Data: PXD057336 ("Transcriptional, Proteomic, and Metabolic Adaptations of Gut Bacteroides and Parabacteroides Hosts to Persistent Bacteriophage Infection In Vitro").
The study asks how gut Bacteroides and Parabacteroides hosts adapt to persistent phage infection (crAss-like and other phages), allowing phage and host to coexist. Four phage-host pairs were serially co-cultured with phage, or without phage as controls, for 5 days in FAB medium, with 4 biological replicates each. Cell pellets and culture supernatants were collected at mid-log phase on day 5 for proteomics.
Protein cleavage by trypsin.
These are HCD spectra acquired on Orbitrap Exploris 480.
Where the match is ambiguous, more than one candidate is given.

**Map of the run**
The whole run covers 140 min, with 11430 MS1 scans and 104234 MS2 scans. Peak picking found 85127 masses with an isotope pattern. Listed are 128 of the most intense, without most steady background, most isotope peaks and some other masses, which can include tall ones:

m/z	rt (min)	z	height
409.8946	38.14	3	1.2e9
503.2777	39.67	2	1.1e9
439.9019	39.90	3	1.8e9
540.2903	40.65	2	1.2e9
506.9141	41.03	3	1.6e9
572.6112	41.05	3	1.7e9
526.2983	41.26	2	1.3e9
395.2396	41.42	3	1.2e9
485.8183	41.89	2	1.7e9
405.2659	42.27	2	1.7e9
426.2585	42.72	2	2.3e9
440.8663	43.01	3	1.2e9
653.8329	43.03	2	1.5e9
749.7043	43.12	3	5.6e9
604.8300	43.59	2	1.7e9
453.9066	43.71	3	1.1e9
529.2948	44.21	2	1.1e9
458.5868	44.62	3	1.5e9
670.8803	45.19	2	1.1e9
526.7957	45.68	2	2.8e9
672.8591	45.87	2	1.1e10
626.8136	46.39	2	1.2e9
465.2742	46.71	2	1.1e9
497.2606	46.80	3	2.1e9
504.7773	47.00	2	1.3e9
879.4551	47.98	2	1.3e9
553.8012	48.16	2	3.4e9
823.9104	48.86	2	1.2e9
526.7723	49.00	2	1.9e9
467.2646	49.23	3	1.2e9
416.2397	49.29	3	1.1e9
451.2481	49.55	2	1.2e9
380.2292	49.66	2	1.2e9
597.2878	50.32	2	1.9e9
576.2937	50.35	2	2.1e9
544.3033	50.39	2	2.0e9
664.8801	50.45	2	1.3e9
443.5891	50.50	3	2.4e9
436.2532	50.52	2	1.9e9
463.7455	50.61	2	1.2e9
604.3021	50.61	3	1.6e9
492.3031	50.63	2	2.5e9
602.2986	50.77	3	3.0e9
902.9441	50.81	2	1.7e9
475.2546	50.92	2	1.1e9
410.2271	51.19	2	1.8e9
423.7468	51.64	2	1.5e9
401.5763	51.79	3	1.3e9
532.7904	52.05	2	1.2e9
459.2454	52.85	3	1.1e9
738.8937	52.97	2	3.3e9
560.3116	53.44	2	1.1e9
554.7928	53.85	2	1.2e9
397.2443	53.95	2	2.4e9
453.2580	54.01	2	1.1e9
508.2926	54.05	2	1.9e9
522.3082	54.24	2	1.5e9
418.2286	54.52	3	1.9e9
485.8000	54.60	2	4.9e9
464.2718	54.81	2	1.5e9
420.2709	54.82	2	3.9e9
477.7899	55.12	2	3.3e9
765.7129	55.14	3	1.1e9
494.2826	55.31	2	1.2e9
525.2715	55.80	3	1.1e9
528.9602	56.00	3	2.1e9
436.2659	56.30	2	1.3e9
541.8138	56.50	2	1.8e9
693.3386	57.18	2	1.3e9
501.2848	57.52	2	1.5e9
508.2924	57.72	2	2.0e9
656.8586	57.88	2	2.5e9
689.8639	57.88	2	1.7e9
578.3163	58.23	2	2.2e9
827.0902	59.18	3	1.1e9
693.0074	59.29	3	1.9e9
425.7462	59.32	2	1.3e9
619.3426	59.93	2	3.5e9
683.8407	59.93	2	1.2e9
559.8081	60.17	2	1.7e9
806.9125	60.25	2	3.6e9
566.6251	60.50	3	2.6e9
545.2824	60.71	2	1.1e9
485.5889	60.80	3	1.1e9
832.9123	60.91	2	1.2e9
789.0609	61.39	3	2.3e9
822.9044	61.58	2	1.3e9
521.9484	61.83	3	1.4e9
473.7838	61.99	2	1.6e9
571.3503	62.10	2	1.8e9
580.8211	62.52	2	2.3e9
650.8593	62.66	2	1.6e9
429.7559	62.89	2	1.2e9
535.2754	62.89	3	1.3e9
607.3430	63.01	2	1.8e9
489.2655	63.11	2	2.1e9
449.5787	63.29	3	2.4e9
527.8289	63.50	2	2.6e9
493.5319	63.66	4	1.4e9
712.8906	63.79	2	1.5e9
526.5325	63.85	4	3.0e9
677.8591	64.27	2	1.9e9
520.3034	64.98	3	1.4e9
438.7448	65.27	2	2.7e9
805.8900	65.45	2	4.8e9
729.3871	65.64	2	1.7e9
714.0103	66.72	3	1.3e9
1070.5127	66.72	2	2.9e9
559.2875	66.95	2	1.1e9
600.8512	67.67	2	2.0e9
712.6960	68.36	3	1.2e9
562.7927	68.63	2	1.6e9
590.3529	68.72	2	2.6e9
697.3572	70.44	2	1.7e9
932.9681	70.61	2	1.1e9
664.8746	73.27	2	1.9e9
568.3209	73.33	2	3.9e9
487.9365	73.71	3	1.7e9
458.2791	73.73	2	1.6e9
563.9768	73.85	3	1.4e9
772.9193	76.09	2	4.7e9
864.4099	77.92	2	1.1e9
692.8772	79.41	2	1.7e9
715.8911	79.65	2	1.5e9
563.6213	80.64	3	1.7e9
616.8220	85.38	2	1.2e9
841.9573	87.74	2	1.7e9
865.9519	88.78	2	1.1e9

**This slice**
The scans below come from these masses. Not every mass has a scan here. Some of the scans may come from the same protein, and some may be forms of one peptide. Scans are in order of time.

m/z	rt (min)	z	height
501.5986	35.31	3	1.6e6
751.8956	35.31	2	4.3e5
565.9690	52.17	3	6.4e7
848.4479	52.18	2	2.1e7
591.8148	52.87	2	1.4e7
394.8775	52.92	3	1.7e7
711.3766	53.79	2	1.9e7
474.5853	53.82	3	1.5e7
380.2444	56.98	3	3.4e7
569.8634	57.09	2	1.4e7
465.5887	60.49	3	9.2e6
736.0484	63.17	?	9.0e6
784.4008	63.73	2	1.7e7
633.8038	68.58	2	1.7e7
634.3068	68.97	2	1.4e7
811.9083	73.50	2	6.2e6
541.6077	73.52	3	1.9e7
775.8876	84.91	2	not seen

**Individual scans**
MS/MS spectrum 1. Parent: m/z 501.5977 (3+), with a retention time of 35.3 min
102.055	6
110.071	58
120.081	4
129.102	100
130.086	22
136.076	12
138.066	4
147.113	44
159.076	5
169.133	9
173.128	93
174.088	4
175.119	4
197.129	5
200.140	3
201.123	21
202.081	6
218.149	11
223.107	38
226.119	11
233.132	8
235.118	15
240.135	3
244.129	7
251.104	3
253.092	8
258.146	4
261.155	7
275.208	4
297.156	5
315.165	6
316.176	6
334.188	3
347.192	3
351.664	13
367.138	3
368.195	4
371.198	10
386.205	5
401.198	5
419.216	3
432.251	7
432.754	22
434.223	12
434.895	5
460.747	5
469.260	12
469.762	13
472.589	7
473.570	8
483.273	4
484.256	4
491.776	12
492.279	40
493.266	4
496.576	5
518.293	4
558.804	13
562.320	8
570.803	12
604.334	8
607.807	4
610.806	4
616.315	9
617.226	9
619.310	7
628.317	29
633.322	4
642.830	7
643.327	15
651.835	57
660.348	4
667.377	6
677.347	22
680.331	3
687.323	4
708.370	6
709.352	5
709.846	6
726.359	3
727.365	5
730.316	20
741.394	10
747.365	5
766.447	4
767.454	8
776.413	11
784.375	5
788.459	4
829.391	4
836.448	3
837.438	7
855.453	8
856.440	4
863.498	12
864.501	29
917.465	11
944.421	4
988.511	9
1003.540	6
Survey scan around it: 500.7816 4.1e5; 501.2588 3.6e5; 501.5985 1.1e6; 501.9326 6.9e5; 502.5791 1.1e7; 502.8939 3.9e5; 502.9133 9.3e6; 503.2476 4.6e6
Top hit: SLADKAGLNDKENK
Certainty: 0.99
What each peak is: y_1-H2O 129.102, a_2 173.128, y_12(2+) 651.835, y_1 147.113, y_1-NH3 130.086, b_2 201.123, y_12-NH3(2+) 643.327, y_10(2+) 558.804, y_8 917.465, y_11(2+) 616.315, y_9 988.511, y_13(3+) 472.589, y_2-NH3 244.129, y_12-H2O(2+) 642.830, y_2 261.155, internal ADK 315.165, immonium E 102.055, y_13(2+) 708.370, internal ADKA 386.205, y_6 747.365, y_12(3+) 434.895, y_11-NH3(2+) 607.807, y_4 518.293, y_5 633.322, b_5(2+) 258.146
Likely also present: SYDHNLVDKSAEK/3 at m/z 502.58, with b_2 251.104, y_3 347.192, y_4 434.223, y_5 562.320, b_5 617.226, y_6 677.347, b_6 730.316, y_7 776.413, y_9 1003.540

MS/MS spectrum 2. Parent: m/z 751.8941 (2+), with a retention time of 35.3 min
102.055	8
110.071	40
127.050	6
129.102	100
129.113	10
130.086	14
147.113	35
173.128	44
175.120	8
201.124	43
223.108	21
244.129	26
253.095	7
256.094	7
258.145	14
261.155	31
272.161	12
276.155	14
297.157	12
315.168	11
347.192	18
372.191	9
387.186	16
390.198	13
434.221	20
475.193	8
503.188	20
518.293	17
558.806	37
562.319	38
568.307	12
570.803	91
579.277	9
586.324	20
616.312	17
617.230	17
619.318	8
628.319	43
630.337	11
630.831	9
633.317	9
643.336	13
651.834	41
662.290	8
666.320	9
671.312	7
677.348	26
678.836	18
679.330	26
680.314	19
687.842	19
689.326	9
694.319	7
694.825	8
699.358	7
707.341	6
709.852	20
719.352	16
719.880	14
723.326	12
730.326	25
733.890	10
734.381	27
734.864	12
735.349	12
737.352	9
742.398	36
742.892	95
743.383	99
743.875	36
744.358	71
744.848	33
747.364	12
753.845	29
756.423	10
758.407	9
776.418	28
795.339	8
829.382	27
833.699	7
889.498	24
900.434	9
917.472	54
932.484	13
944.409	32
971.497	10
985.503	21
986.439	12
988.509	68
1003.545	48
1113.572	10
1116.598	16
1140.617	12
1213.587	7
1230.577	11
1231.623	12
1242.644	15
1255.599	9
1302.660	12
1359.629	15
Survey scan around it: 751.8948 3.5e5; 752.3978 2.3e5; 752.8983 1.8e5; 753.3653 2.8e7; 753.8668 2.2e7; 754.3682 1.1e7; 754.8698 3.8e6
The same neutral mass as scan 1, at another charge and at about the same time. Recurring here: scan 1's y_4, y_5, y_6, y_8, y_9, y_10(2+), y_11(2+) and y_12(2+).
Top hit: SLADKAGLNDKENK
Certainty: 0.99
What each peak is: y_1-H2O 129.102, precursor-NH3(2+) 743.383, precursor-H2O(2+) 742.892, y_9 988.509, y_8 917.472, a_2 173.128, b_2 201.124, y_12(2+) 651.834, y_10(2+) 558.806, y_1 147.113, y_2 261.155, y_2-NH3 244.129, y_6-NH3 730.326, b_10 985.503, b_6 586.324, b_13(2+) 678.836, y_4 518.293, y_11(2+) 616.312, y_10 1116.598, b_4 387.186, b_12 1242.644, y_1-NH3 130.086, internal KE 258.145, b_7 643.336, y_3 390.198, b_6-H2O 568.307, y_6 747.364, y_11 1231.623, y_12 1302.660, b_3 272.161, internal ADK 315.168, b_8 756.423, b_11 1113.572, y_9-NH3 971.497, y_3-H2O 372.191, y_5 633.317, y_8-NH3 900.434, immonium E 102.055

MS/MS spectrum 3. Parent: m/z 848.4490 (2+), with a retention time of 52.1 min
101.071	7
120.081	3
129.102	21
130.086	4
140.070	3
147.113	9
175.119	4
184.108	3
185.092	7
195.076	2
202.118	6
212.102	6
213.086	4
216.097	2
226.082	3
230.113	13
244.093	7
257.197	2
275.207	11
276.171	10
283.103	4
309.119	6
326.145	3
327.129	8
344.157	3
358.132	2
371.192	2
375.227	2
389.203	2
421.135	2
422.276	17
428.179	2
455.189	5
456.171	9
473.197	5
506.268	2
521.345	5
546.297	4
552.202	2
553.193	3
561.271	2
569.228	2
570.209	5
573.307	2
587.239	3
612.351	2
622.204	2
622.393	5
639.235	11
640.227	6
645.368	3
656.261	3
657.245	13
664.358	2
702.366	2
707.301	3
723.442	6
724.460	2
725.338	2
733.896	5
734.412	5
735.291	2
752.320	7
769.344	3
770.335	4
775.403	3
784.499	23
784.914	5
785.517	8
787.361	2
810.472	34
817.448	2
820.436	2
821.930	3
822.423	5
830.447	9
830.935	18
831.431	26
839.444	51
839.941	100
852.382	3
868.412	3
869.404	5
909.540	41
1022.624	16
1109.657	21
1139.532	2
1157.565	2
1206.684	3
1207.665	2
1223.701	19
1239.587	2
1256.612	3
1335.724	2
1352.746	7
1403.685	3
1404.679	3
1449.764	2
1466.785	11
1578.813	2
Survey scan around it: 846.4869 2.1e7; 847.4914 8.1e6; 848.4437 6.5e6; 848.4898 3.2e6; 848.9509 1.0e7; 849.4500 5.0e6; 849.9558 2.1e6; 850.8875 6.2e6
Top hit: QTNENSIVSTTVFKK
Certainty: 0.99
What each peak is: precursor-NH3(2+) 839.941, precursor-H2O(2+) 839.444, y_8 909.540, y_7 810.472, y_1-H2O 129.102, y_10 1109.657, y_11 1223.701, y_3 422.276, y_9 1022.624, b_2 230.113, b_6-NH3 657.245, y_13 1466.785, y_2 275.207, internal FK 276.171, y_1 147.113, b_4-NH3 456.171, b_3-NH3 327.129, y_12 1352.746, internal NE 244.093, a_1 101.071, y_6 723.442, b_2-H2O 212.102, a_2 202.118, y_5 622.393, b_4 473.197, y_4 521.345, b_8-NH3 869.404, y_13(2+) 733.896, b_4-H2O 455.189, b_2-NH3 213.086, b_7-NH3 770.335, y_1-NH3 130.086, b_8-H2O 868.412, b_12-H2O 1256.612, b_3-H2O 326.145, b_6-H2O 656.261, b_7-H2O 769.344, y_11-NH3 1206.684, b_14(2+) 775.403, b_3 344.157, b_13-H2O isotope 1404.679, internal NE-H2O 226.082, b_13-H2O 1403.685, immonium F 120.081, b_5 587.239, internal VSTT 389.203, internal TN 216.097, b_5-H2O 569.228, b_7 787.361, y_12-NH3 1335.724, y_2-H2O 257.197, y_13-NH3 1449.764, y_11(2+) 612.351

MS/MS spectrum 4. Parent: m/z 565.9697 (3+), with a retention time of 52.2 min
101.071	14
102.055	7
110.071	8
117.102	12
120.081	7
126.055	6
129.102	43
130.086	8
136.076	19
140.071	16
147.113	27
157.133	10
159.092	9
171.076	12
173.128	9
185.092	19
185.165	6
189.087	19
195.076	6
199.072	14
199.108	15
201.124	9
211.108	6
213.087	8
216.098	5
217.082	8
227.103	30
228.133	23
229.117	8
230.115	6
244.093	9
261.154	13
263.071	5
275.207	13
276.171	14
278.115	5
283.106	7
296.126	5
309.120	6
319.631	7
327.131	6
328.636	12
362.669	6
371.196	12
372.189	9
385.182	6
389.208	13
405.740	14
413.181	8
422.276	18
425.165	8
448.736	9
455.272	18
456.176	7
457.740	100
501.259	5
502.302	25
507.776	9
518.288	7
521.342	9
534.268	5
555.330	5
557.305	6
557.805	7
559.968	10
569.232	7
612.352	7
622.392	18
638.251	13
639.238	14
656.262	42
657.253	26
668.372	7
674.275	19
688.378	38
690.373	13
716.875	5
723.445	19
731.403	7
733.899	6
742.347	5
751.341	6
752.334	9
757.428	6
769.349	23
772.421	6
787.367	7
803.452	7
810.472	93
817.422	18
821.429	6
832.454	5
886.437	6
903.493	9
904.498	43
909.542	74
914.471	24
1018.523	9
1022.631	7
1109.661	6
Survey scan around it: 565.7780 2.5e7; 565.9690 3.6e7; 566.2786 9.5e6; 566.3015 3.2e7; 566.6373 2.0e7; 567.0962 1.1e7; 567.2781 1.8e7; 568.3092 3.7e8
Same neutral mass as scan 3, in a different charge state and at about the same time. Shared peaks include that scan's y_5, y_6, y_7, y_8, y_9, y_10, y_11(2+) and y_13(2+).
Top hit: QTNENSIVSTTVFKK
Certainty: 0.99
What each peak is: y_7 810.472, y_8 909.542, y_1-H2O 129.102, b_6-H2O 656.262, y_1 147.113, b_6-NH3 657.253, b_7-H2O 769.349, b_6 674.275, y_6 723.445, y_8(2+) 455.272, y_3 422.276, y_5 622.392, y_7(2+) 405.740, a_1 101.071, y_2 275.207, precursor-H2O(3+) 559.968, y_4 521.342, b_2-NH3 213.087, y_1-NH3 130.086, y_12-NH3(2+) 668.372, y_11(2+) 612.352, b_7 787.367, immonium E 102.055, immonium F 120.081, y_9 1022.631, b_4-NH3 456.176, b_5-H2O 569.232, y_13(2+) 733.899, y_10 1109.661, b_3-NH3 327.131, b_8 886.437, b_2 230.115, y_10(2+) 555.330
Likely also present: ESPEWLQNK/2 at m/z 565.78, with b_2 217.082, y_2 261.154, y_4 502.302, y_5 688.378, b_6 742.347, y_6 817.422, y_7 914.471

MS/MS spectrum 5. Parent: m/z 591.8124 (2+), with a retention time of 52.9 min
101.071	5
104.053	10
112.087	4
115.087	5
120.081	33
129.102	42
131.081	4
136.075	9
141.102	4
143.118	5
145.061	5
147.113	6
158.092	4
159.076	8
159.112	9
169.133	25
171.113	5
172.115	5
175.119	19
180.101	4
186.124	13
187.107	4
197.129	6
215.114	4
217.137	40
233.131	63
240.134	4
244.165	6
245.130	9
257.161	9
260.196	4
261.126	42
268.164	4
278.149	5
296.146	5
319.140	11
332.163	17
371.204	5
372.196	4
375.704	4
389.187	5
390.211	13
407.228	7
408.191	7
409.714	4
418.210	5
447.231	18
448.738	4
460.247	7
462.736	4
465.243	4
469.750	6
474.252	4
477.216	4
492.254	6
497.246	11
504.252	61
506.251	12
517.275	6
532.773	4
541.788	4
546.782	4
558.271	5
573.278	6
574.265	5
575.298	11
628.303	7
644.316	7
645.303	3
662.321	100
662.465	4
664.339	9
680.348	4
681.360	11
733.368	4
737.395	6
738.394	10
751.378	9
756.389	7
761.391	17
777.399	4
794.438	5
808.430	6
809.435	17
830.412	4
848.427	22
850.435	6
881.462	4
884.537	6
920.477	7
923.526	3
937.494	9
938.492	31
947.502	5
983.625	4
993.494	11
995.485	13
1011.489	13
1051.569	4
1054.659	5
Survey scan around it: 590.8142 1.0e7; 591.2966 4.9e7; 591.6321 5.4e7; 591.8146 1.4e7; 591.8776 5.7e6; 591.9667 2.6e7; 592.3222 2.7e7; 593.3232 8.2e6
Top hit: MLGSLSFDKGK
Certainty: 0.98
What each peak is: y_1-H2O 129.102, a_2 217.137, immonium F 120.081, y_9 938.492, y_2-H2O 186.124, y_6 681.360, immonium M 104.053, b_2 245.130, y_6-NH3 664.339, y_9-H2O 920.477, y_1 147.113, y_9(2+) 469.750, y_7 794.438, b_4 389.187, y_2-NH3 187.107, y_8 881.462, y_7-NH3 777.399, y_10 1051.569
Likely also present: M(+15.99)LAGKPYFSVASGGGTGR/3 at m/z 591.30, with y_1 175.119, b_2 261.126, b_3 332.163, y_4 390.211, y_5 447.231, y_6 504.252, y_8 662.321, y_9 761.391, y_11 995.485, b_9 1011.489

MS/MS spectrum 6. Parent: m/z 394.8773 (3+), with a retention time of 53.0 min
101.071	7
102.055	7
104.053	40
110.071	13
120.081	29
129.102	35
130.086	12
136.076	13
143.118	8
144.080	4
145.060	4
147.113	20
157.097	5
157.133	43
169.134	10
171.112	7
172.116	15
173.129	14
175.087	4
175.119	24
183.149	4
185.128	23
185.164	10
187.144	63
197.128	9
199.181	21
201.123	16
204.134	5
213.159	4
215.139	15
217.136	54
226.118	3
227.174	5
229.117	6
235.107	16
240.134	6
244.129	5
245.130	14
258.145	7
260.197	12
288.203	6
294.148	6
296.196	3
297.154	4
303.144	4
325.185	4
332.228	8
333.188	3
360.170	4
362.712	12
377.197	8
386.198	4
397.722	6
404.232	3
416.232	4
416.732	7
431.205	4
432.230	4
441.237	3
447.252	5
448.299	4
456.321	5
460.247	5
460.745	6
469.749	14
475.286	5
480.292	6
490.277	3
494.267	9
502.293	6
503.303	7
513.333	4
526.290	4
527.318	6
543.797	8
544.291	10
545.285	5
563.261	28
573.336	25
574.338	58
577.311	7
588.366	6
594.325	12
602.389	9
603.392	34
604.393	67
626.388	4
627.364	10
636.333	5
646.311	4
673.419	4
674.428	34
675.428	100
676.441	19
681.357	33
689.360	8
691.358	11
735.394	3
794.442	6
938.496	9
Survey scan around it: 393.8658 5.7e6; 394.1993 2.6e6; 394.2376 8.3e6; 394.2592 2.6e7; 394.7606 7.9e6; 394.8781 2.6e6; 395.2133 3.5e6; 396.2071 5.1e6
The same neutral mass as scan 5, at another charge and at about the same time. Recurring here: scan 5's b_2, y_1, y_6, y_7, y_9 and y_9(2+).
Top hit: MLGSLSFDKGK
Certainty: 0.99
What each peak is: a_2 217.136, immonium M 104.053, y_1-H2O 129.102, y_6 681.357, immonium F 120.081, y_1 147.113, y_9(2+) 469.749, b_2 245.130, y_5 594.325, y_1-NH3 130.086, y_9 938.496, y_3 332.228, internal LGS 258.145, internal LGS-H2O 240.134, y_9-H2O(2+) 460.745, y_7(2+) 397.722, y_7 794.442, y_2 204.134, y_4 447.252, y_10(2+) 526.290, y_8-H2O(2+) 432.230, y_8(2+) 441.237

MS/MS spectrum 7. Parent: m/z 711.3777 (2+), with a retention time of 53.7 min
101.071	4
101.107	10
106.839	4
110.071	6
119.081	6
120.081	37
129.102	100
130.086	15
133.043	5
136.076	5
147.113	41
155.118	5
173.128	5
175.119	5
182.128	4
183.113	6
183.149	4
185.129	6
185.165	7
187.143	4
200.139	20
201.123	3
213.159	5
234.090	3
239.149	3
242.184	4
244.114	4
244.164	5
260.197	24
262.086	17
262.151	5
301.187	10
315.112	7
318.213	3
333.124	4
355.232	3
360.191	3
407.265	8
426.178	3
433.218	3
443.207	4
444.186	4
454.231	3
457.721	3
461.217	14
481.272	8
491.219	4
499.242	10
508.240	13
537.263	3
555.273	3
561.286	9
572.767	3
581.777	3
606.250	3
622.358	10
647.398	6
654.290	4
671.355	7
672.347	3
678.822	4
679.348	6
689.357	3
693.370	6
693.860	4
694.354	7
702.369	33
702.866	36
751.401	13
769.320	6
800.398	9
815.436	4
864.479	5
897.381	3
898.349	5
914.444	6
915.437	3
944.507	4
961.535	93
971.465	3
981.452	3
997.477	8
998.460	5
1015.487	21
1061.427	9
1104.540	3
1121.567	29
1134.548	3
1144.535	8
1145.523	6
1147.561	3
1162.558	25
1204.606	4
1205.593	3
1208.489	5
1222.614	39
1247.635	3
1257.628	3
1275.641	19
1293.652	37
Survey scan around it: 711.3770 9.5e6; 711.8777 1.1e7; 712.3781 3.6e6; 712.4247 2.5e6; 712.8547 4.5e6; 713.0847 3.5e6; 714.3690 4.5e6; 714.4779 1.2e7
Top hit: KATC(+57.02)PIENTFLK
Certainty: 0.99
What each peak is: y_1-H2O 129.102, y_8 961.535, y_1 147.113, y_10 1222.614, immonium F 120.081, y_11 1293.652, precursor-NH3(2+) 702.866, precursor-H2O(2+) 702.369, y_9 1121.567, b_10 1162.558, y_2 260.197, b_9 1015.487, b_2 200.139, b_11 1275.641, internal TC(+57.02) 262.086, y_1-NH3 130.086, b_4 461.217, y_6 751.401, b_9-H2O(2+) 499.242, y_5 622.358, a_1 101.107, b_3 301.187, b_7 800.398, y_9(2+) 561.286, y_8(2+) 481.272, b_9-H2O 997.477, y_3 407.265, b_6 671.355, internal ATC(+57.02)-H2O 315.112, b_2-NH3 183.113, b_8 914.444, b_10-NH3 1145.523, immonium C(cam) 133.043, y_7 864.479, b_9-NH3 998.460, b_4-H2O 443.207, b_2-H2O 182.128, y_2-H2O 242.184, y_10-H2O 1204.606, internal ATC(+57.02) 333.124, y_8-NH3 944.507, y_9-NH3 1104.540, y_10-NH3 1205.593, b_11-H2O 1257.628, internal PIENT 555.273, internal TC(+57.02)-CO 234.090, b_10(2+) 581.777, b_8(2+) 457.721, internal PIEN 454.231

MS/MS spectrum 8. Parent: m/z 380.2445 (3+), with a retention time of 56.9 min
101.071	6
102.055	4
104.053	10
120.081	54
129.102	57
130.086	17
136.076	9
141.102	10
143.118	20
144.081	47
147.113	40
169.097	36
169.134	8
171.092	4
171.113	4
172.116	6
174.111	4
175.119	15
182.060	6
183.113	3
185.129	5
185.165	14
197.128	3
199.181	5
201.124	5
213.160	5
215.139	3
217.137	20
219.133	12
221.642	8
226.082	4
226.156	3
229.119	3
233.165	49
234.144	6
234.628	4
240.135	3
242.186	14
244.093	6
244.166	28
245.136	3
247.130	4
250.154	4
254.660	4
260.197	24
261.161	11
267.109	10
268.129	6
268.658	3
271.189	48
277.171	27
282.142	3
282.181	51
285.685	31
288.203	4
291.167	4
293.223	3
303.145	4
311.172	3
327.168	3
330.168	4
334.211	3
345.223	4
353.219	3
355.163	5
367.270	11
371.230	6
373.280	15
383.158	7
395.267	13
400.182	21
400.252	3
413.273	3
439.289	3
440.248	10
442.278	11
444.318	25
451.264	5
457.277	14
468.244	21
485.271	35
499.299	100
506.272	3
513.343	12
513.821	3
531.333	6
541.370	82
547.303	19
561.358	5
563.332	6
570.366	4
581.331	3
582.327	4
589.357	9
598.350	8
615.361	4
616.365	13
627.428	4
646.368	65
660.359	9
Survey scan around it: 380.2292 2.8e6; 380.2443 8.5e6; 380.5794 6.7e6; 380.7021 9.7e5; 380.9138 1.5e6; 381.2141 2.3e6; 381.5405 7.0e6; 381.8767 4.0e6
Top hit: IKENIPALLK
Certainty: 0.98
What each peak is: y_5 541.370, y_1-H2O 129.102, internal IPA 282.181, y_5(2+) 271.189, y_1 147.113, b_4 485.271, y_4 444.318, y_2 260.197, b_4-NH3 468.244, y_1-NH3 130.086, y_3 373.280, a_4 457.277, b_2 242.186, internal IPAL 395.267, b_5 598.350, b_3 371.230, b_5-NH3(2+) 291.167, b_4-NH3(2+) 234.628, immonium E 102.055, b_5-NH3 581.331, b_3-H2O 353.219

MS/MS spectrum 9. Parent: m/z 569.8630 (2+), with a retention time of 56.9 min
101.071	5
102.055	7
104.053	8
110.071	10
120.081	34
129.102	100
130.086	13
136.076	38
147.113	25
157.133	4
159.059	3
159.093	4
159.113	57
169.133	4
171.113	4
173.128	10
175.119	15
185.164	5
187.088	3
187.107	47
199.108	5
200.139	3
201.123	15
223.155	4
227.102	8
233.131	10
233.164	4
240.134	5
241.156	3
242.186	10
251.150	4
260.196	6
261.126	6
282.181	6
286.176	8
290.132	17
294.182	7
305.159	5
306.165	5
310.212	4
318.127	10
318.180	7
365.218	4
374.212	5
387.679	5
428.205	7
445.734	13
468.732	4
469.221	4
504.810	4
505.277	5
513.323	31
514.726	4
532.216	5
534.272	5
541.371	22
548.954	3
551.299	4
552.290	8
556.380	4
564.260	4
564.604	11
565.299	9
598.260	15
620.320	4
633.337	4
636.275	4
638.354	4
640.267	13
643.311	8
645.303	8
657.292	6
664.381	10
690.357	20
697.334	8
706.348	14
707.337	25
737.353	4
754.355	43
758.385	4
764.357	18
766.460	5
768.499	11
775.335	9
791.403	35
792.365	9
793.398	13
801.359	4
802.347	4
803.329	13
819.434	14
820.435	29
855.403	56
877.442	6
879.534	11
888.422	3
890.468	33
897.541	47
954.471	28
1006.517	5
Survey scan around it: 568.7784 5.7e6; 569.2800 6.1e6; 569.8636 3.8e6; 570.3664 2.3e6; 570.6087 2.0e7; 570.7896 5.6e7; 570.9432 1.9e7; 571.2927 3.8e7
The same neutral mass as scan 8, at another charge and at about the same time. Shared peaks include scan 8's b_2, y_1, y_2 and y_5.
Top hit: IKENIPALLK
Certainty: 0.90
What each peak is: y_1-H2O 129.102, y_8 897.541, y_9(2+) 513.323, y_1 147.113, y_5 541.371, y_1-NH3 130.086, b_8 879.534, y_7 768.499, b_2 242.186, immonium E 102.055, y_2 260.196, b_7 766.460, y_9-NH3(2+) 504.810
Likely also present: SVVTGVEM(+15.99)FR/2 at m/z 570.79, with y_1 175.119, b_2 187.107, b_3 286.176, y_3 469.221, y_5 697.334, y_6 754.355, y_7 855.403, y_8 954.471

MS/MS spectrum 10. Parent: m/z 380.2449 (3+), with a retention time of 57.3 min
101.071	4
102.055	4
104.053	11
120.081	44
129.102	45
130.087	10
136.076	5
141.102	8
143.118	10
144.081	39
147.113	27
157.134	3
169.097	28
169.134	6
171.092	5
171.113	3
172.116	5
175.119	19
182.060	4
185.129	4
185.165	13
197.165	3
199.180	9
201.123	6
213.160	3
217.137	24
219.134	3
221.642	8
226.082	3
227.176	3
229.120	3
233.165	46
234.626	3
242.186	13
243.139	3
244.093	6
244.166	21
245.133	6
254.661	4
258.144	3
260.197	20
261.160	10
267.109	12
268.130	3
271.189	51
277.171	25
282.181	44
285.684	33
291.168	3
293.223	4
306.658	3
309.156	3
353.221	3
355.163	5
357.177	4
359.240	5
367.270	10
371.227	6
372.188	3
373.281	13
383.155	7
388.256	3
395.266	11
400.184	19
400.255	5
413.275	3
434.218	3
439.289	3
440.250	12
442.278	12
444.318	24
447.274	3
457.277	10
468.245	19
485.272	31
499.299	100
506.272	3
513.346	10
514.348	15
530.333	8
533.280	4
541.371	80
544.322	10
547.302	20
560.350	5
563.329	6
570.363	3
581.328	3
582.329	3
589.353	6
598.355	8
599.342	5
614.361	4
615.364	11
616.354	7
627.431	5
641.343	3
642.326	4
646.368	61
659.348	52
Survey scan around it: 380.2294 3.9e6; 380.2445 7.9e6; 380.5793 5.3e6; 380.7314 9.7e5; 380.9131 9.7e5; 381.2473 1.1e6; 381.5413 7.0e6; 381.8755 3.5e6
Same precursor as scan 8 and at about the same time. The peaks in common include that scan's b_4, b_5, y_1, y_2, y_3, y_4, y_5 and y_5(2+).
Top hit: IKENIPALLK
Certainty: 0.98
What each peak is: y_5 541.371, y_5(2+) 271.189, y_1-H2O 129.102, internal IPA 282.181, b_4 485.272, y_1 147.113, y_4 444.318, y_2 260.197, b_4-NH3 468.245, y_3 373.281, b_2 242.186, internal IPAL 395.266, a_4 457.277, y_1-NH3 130.087, b_5 598.355, b_3 371.227, immonium E 102.055, internal ENI 357.177, a_5 570.363, b_3-H2O 353.221, internal KEN 372.188, b_4(2+) 243.139, b_5-NH3 581.328, b_5-NH3(2+) 291.168, b_4-NH3(2+) 234.626

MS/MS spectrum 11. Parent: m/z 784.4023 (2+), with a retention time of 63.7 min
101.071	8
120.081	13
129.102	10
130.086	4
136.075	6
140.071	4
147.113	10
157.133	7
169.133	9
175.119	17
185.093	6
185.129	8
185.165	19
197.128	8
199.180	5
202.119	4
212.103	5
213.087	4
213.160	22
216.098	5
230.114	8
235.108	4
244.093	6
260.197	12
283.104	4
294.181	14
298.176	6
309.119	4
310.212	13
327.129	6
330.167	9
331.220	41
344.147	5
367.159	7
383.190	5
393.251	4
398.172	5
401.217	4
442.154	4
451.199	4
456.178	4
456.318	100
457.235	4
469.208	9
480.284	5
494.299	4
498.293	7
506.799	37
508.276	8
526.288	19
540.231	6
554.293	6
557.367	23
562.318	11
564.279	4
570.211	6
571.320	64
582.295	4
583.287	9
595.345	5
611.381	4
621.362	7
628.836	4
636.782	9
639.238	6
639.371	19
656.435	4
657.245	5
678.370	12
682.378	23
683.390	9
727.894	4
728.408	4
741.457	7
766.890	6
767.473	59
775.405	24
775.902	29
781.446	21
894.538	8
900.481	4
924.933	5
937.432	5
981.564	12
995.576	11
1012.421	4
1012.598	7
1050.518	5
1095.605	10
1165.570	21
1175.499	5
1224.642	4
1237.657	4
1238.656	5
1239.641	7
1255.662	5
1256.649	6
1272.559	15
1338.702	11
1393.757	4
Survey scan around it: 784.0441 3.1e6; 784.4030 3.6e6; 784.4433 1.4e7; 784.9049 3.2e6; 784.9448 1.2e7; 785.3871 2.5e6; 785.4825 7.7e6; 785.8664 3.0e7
Compared with scan 3, this peptide measures about 128.09 Da lighter. Shared peaks include scan 3's b_2 and y_1. Shifted by that mass: that scan's y_3 to 294.181 (y_2 here), y_4 to 393.251 (y_3 here), y_5 to 494.299 (y_4 here), y_6 to 595.345 (y_5 here), y_7 to 682.378 (y_6 here).
Top hit: QTNENSIVSTTVFK
Certainty: 0.99
What each peak is: precursor-H2O(2+) isotope 775.902, precursor-H2O(2+) 775.405, y_6 682.378, y_7 781.446, y_2 294.181, immonium F 120.081, y_9 981.564, y_12 1338.702, y_1-H2O 129.102, y_10 1095.605, y_1 147.113, a_1 101.071, y_8 894.538, b_2 230.114, b_3-NH3 327.129, b_5-NH3 570.211, b_6-NH3 657.245, y_5 595.345, b_2-H2O 212.103, y_11 1224.642, y_3 393.251, a_2 202.119, b_2-NH3 213.087, y_1-NH3 130.086, y_4 494.299

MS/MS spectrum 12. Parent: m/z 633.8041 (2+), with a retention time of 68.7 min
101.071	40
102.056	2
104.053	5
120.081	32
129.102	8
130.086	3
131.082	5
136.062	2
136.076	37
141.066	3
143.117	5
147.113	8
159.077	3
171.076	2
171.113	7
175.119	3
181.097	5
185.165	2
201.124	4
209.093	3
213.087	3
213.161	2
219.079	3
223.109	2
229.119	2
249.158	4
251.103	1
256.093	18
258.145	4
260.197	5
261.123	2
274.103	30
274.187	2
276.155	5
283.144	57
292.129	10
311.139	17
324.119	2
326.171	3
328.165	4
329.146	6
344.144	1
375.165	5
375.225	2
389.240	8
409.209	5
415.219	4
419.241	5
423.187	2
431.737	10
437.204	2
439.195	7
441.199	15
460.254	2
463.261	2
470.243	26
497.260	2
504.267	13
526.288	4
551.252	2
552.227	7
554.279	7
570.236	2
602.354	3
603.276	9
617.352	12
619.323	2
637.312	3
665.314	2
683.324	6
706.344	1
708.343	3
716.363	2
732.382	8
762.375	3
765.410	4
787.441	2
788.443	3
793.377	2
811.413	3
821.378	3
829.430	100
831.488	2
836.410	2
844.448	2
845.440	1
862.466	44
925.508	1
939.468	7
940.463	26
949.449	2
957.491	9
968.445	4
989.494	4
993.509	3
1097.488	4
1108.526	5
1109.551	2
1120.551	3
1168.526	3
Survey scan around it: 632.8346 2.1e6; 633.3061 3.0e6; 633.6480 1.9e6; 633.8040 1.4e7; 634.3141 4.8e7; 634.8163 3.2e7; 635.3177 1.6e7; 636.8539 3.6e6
Top hit: ASDMPYNIDLK
Certainty: 0.99
What each peak is: y_7 862.466, immonium Y 136.076, b_3 274.103, b_3-H2O 256.093, y_7(2+) 431.737, internal PYNID 603.276, y_1-H2O 129.102, y_1 147.113, a_2 131.082, y_2 260.197, immonium M 104.053, internal PYN 375.165, y_9 1108.526, y_6 765.410, y_5 602.354, b_2 159.077, y_1-NH3 130.086, b_2-H2O 141.066, y_8 993.509, y_3 375.225, internal PYNIDL 716.363, y_7-H2O 844.448, y_8(2+) 497.260, y_7-NH3 845.440
Likely also present: FYQPDIDIEK/2 at m/z 634.31, with y_2 276.155, b_2 311.139, y_3 389.240, b_3 439.195, y_4 504.267, y_5 617.352, y_6 732.382, y_7 829.430, y_8 957.491, y_9 1120.551

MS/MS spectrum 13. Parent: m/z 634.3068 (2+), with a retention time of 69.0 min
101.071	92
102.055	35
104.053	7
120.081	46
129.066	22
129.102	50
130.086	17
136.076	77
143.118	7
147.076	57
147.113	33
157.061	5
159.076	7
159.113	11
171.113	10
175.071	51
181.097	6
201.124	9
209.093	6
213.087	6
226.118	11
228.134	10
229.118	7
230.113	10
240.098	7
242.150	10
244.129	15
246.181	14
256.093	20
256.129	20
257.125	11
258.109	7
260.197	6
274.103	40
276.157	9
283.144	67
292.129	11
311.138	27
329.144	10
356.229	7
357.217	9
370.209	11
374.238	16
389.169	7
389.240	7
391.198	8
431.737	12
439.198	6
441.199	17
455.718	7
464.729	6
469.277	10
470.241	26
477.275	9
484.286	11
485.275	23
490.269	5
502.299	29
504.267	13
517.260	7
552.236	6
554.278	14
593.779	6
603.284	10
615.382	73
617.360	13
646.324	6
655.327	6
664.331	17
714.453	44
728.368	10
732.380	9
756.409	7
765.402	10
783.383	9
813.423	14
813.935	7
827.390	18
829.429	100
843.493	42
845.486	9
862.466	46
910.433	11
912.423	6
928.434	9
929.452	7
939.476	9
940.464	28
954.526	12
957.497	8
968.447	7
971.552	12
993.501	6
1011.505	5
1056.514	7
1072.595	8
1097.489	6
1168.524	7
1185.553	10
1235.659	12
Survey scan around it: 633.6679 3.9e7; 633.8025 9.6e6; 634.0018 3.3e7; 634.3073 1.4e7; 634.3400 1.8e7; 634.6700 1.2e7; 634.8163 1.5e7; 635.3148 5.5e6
Top hit: ASDMPYNIDLK isolated at M+1
Certainty: 0.85
What each peak is: immonium Y 136.076, y_1-H2O 129.102, y_7 862.466, b_3 274.103, y_1 147.113, b_3-H2O 256.093, y_1-NH3 130.086, y_7(2+) 431.737, immonium M 104.053, b_2 159.076, y_2 260.197, y_8 993.501

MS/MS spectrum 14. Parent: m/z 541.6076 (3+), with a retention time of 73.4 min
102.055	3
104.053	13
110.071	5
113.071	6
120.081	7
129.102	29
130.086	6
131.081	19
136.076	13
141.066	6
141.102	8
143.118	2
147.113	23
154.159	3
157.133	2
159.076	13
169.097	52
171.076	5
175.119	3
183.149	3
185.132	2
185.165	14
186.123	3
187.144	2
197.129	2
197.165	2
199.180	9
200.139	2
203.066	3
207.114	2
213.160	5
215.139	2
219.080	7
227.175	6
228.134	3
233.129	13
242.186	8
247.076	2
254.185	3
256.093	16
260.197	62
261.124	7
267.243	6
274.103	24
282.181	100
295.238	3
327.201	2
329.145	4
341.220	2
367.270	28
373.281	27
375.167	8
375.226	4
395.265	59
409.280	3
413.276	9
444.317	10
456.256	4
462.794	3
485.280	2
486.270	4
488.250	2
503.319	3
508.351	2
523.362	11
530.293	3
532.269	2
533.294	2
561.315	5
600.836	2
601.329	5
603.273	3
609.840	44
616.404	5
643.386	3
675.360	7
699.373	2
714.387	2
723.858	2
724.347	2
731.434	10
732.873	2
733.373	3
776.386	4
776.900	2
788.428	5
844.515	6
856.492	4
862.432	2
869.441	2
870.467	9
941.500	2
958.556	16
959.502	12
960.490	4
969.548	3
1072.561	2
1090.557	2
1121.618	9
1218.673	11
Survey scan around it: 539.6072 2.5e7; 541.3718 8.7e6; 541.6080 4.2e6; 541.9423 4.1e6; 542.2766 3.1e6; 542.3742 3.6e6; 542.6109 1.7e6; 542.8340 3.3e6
Compared with scan 12, this peptide measures about 356.21 Da heavier. Recurring here: scan 12's b_2, b_3, y_1, y_2 and y_3. Moved by the same mass, divided by the ion's charge: scan 12's y_5 to 958.556 (y_8 here), y_6 to 1121.618 (y_9 here), y_7 to 1218.673 (y_10 here), y_7(2+) to 609.840 (y_10(2+) here), y_8(2+) to 675.360 (y_11(2+) here).
Top hit: ASDMPYNIDLKDLK
Certainty: 0.99
What each peak is: y_2 260.197, y_10(2+) 609.840, y_1-H2O 129.102, b_3 274.103, y_1 147.113, a_2 131.081, y_8 958.556, b_3-H2O 256.093, b_2 159.076, immonium M 104.053, immonium Y 136.076, y_10 1218.673, y_6 731.434, y_9 1121.618, y_2-H2O 242.186, internal PYN 375.167, y_11(2+) 675.360, y_7 844.515, b_2-H2O 141.066, y_1-NH3 130.086, y_5 616.404, y_10-NH3(2+) 601.329, y_9(2+) 561.315, y_3 375.226, y_13(2+) 776.386, internal PYNID 603.273, y_4 503.319, y_12(2+) isotope 733.373, y_12(2+) 732.873, internal PYNI 488.250, y_10-H2O(2+) 600.836

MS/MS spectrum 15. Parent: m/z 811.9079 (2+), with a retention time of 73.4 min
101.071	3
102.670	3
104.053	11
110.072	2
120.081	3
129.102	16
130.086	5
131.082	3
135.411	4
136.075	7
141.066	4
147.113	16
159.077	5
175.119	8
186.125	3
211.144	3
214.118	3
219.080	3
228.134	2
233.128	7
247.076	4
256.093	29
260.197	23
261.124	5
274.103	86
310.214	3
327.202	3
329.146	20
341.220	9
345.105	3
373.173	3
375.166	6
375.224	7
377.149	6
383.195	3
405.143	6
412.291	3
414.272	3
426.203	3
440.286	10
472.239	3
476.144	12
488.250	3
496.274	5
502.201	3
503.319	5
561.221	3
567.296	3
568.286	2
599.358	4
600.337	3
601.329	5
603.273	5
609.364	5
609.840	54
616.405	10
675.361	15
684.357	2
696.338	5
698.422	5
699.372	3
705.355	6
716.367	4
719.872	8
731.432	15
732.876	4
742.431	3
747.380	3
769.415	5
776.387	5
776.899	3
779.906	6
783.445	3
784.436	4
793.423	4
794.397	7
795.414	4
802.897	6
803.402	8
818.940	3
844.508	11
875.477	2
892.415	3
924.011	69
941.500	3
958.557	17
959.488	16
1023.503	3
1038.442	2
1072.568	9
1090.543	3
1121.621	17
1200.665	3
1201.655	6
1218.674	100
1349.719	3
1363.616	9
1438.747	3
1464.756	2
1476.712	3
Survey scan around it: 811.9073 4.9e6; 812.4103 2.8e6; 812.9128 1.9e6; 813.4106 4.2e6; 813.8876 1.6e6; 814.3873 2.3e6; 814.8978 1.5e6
The same neutral mass as scan 14, at another charge and at about the same time. Shared peaks include scan 14's y_7, y_8, y_9, y_10, y_10(2+), y_11(2+), y_12(2+) and y_13(2+).
Top hit: ASDMPYNIDLKDLK
Certainty: 0.99
What each peak is: y_10 1218.674, b_3 274.103, y_10(2+) 609.840, b_3-H2O 256.093, y_2 260.197, y_8 958.557, y_9 1121.621, y_1 147.113, y_1-H2O 129.102, y_6 731.432, y_11(2+) 675.361, y_7 844.508, immonium M 104.053, y_5 616.405, b_12 1363.616, precursor-NH3(2+) 803.402, immonium Y 136.075, internal PY-CO 233.128, y_3 375.224, precursor-H2O(2+) 802.897, y_10-NH3 1201.655, a_4 377.149, internal PYN 375.166, b_4 405.143, y_1-NH3 130.086, internal PYNID 603.273, y_4 503.319, y_10-NH3(2+) 601.329, y_13(2+) 776.387, internal PY 261.124, b_2 159.077, y_12(2+) 732.876, internal DM 247.076, b_2-H2O 141.066, internal PYNIDL 716.367, y_11 1349.719, internal DM-CO 219.080, internal PYNI 488.250, y_10-H2O 1200.665, a_2 131.082, b_13 1476.712, b_5 502.201, internal DLKD 472.239, y_12 1464.756, internal NI 228.134

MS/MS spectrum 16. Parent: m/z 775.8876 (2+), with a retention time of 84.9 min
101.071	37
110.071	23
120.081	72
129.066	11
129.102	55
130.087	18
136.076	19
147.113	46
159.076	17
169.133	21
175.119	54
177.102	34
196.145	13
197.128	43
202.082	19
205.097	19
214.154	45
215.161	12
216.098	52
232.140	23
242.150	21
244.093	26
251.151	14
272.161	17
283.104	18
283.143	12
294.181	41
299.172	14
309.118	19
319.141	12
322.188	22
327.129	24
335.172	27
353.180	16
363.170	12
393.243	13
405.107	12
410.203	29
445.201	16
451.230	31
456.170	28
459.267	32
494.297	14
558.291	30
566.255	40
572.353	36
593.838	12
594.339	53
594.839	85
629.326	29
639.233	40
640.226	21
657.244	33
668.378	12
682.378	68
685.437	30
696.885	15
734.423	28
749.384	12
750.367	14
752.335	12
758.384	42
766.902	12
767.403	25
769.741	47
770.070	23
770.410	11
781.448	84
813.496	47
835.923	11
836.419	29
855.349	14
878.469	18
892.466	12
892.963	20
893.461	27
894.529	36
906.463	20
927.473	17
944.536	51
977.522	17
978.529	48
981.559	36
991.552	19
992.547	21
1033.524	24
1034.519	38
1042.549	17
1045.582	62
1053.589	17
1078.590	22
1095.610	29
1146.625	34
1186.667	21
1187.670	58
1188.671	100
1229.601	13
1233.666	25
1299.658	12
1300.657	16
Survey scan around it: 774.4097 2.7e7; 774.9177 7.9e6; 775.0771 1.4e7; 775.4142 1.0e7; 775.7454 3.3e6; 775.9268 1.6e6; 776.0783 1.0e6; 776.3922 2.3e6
Against scan 11, this peptide measures about 17.03 Da lighter. Recurring here: that scan's y_2, y_3, y_4, y_6, y_7, y_8, y_9 and y_10.
Top hit: (-17.03)-QTNENSIVSTTVFK
Certainty: 0.99
What each peak is: y_7 781.448, immonium F 120.081, y_6 682.378, y_1-H2O 129.102, y_1 147.113, y_2 294.181, b_6-H2O 639.233, immonium Q 101.071, y_8 894.529, y_9 981.559, b_6 657.244, y_10 1095.610, b_4 456.170, b_3 327.129, y_10-NH3 1078.590, b_6-NH3 640.226, b_3-H2O 309.118, y_1-NH3 130.087, y_4 494.297, y_3 393.243, b_7-H2O 752.335
Likely also present: GFNSTTMQIINLGR/2 at m/z 776.40, with y_1 175.119, b_2 205.097, y_2 232.140, b_3 319.141, y_4 459.267, y_5 572.353, y_6 685.437, y_7 813.496, y_8 944.536, y_9 1045.582, y_10 1146.625, y_11 1233.666

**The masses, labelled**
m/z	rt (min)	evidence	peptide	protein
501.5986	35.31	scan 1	SLADKAGLNDKENK	DUF4836 family protein (A0AB37ME90)
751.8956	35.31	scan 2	SLADKAGLNDKENK	DUF4836 family protein (A0AB37ME90)
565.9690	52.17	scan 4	QTNENSIVSTTVFKK	DUF4836 family protein (A0AB37ME90)
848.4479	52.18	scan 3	QTNENSIVSTTVFKK	DUF4836 family protein (A0AB37ME90)
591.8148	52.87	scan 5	MLGSLSFDKGK	DUF4836 family protein (A0AB37ME90)
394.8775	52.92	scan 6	MLGSLSFDKGK	DUF4836 family protein (A0AB37ME90)
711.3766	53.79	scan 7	KATC(+57.02)PIENTFLK	DUF4836 family protein (A0AB37ME90)
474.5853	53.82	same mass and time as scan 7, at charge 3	KATC(+57.02)PIENTFLK	DUF4836 family protein (A0AB37ME90)
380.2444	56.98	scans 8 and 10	IKENIPALLK	DUF4836 family protein (A0AB37ME90)
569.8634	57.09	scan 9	IKENIPALLK	DUF4836 family protein (A0AB37ME90)
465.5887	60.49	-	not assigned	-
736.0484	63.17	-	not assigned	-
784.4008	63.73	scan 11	QTNENSIVSTTVFK	DUF4836 family protein (A0AB37ME90)
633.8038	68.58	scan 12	ASDMPYNIDLK	DUF4836 family protein (A0AB37ME90)
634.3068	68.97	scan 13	ASDMPYNIDLK isolated at M+1	DUF4836 family protein (A0AB37ME90)
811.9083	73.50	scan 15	ASDMPYNIDLKDLK	a variant or close relative of DUF4836 family protein (A0AB37ME90)
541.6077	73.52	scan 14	ASDMPYNIDLKDLK	a variant or close relative of DUF4836 family protein (A0AB37ME90)
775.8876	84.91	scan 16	(-17.03)-QTNENSIVSTTVFK	DUF4836 family protein (A0AB37ME90)

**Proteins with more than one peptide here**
- Scans 1, 2, 3, 4, 5, 6, 7, 8, 9, 10, 11, 12, 13, 14, 15 and 16: 8 peptides of DUF4836 family protein (DWZ32_06560, A0AB37ME90, Bacteroides intestinalis) or of its close relatives.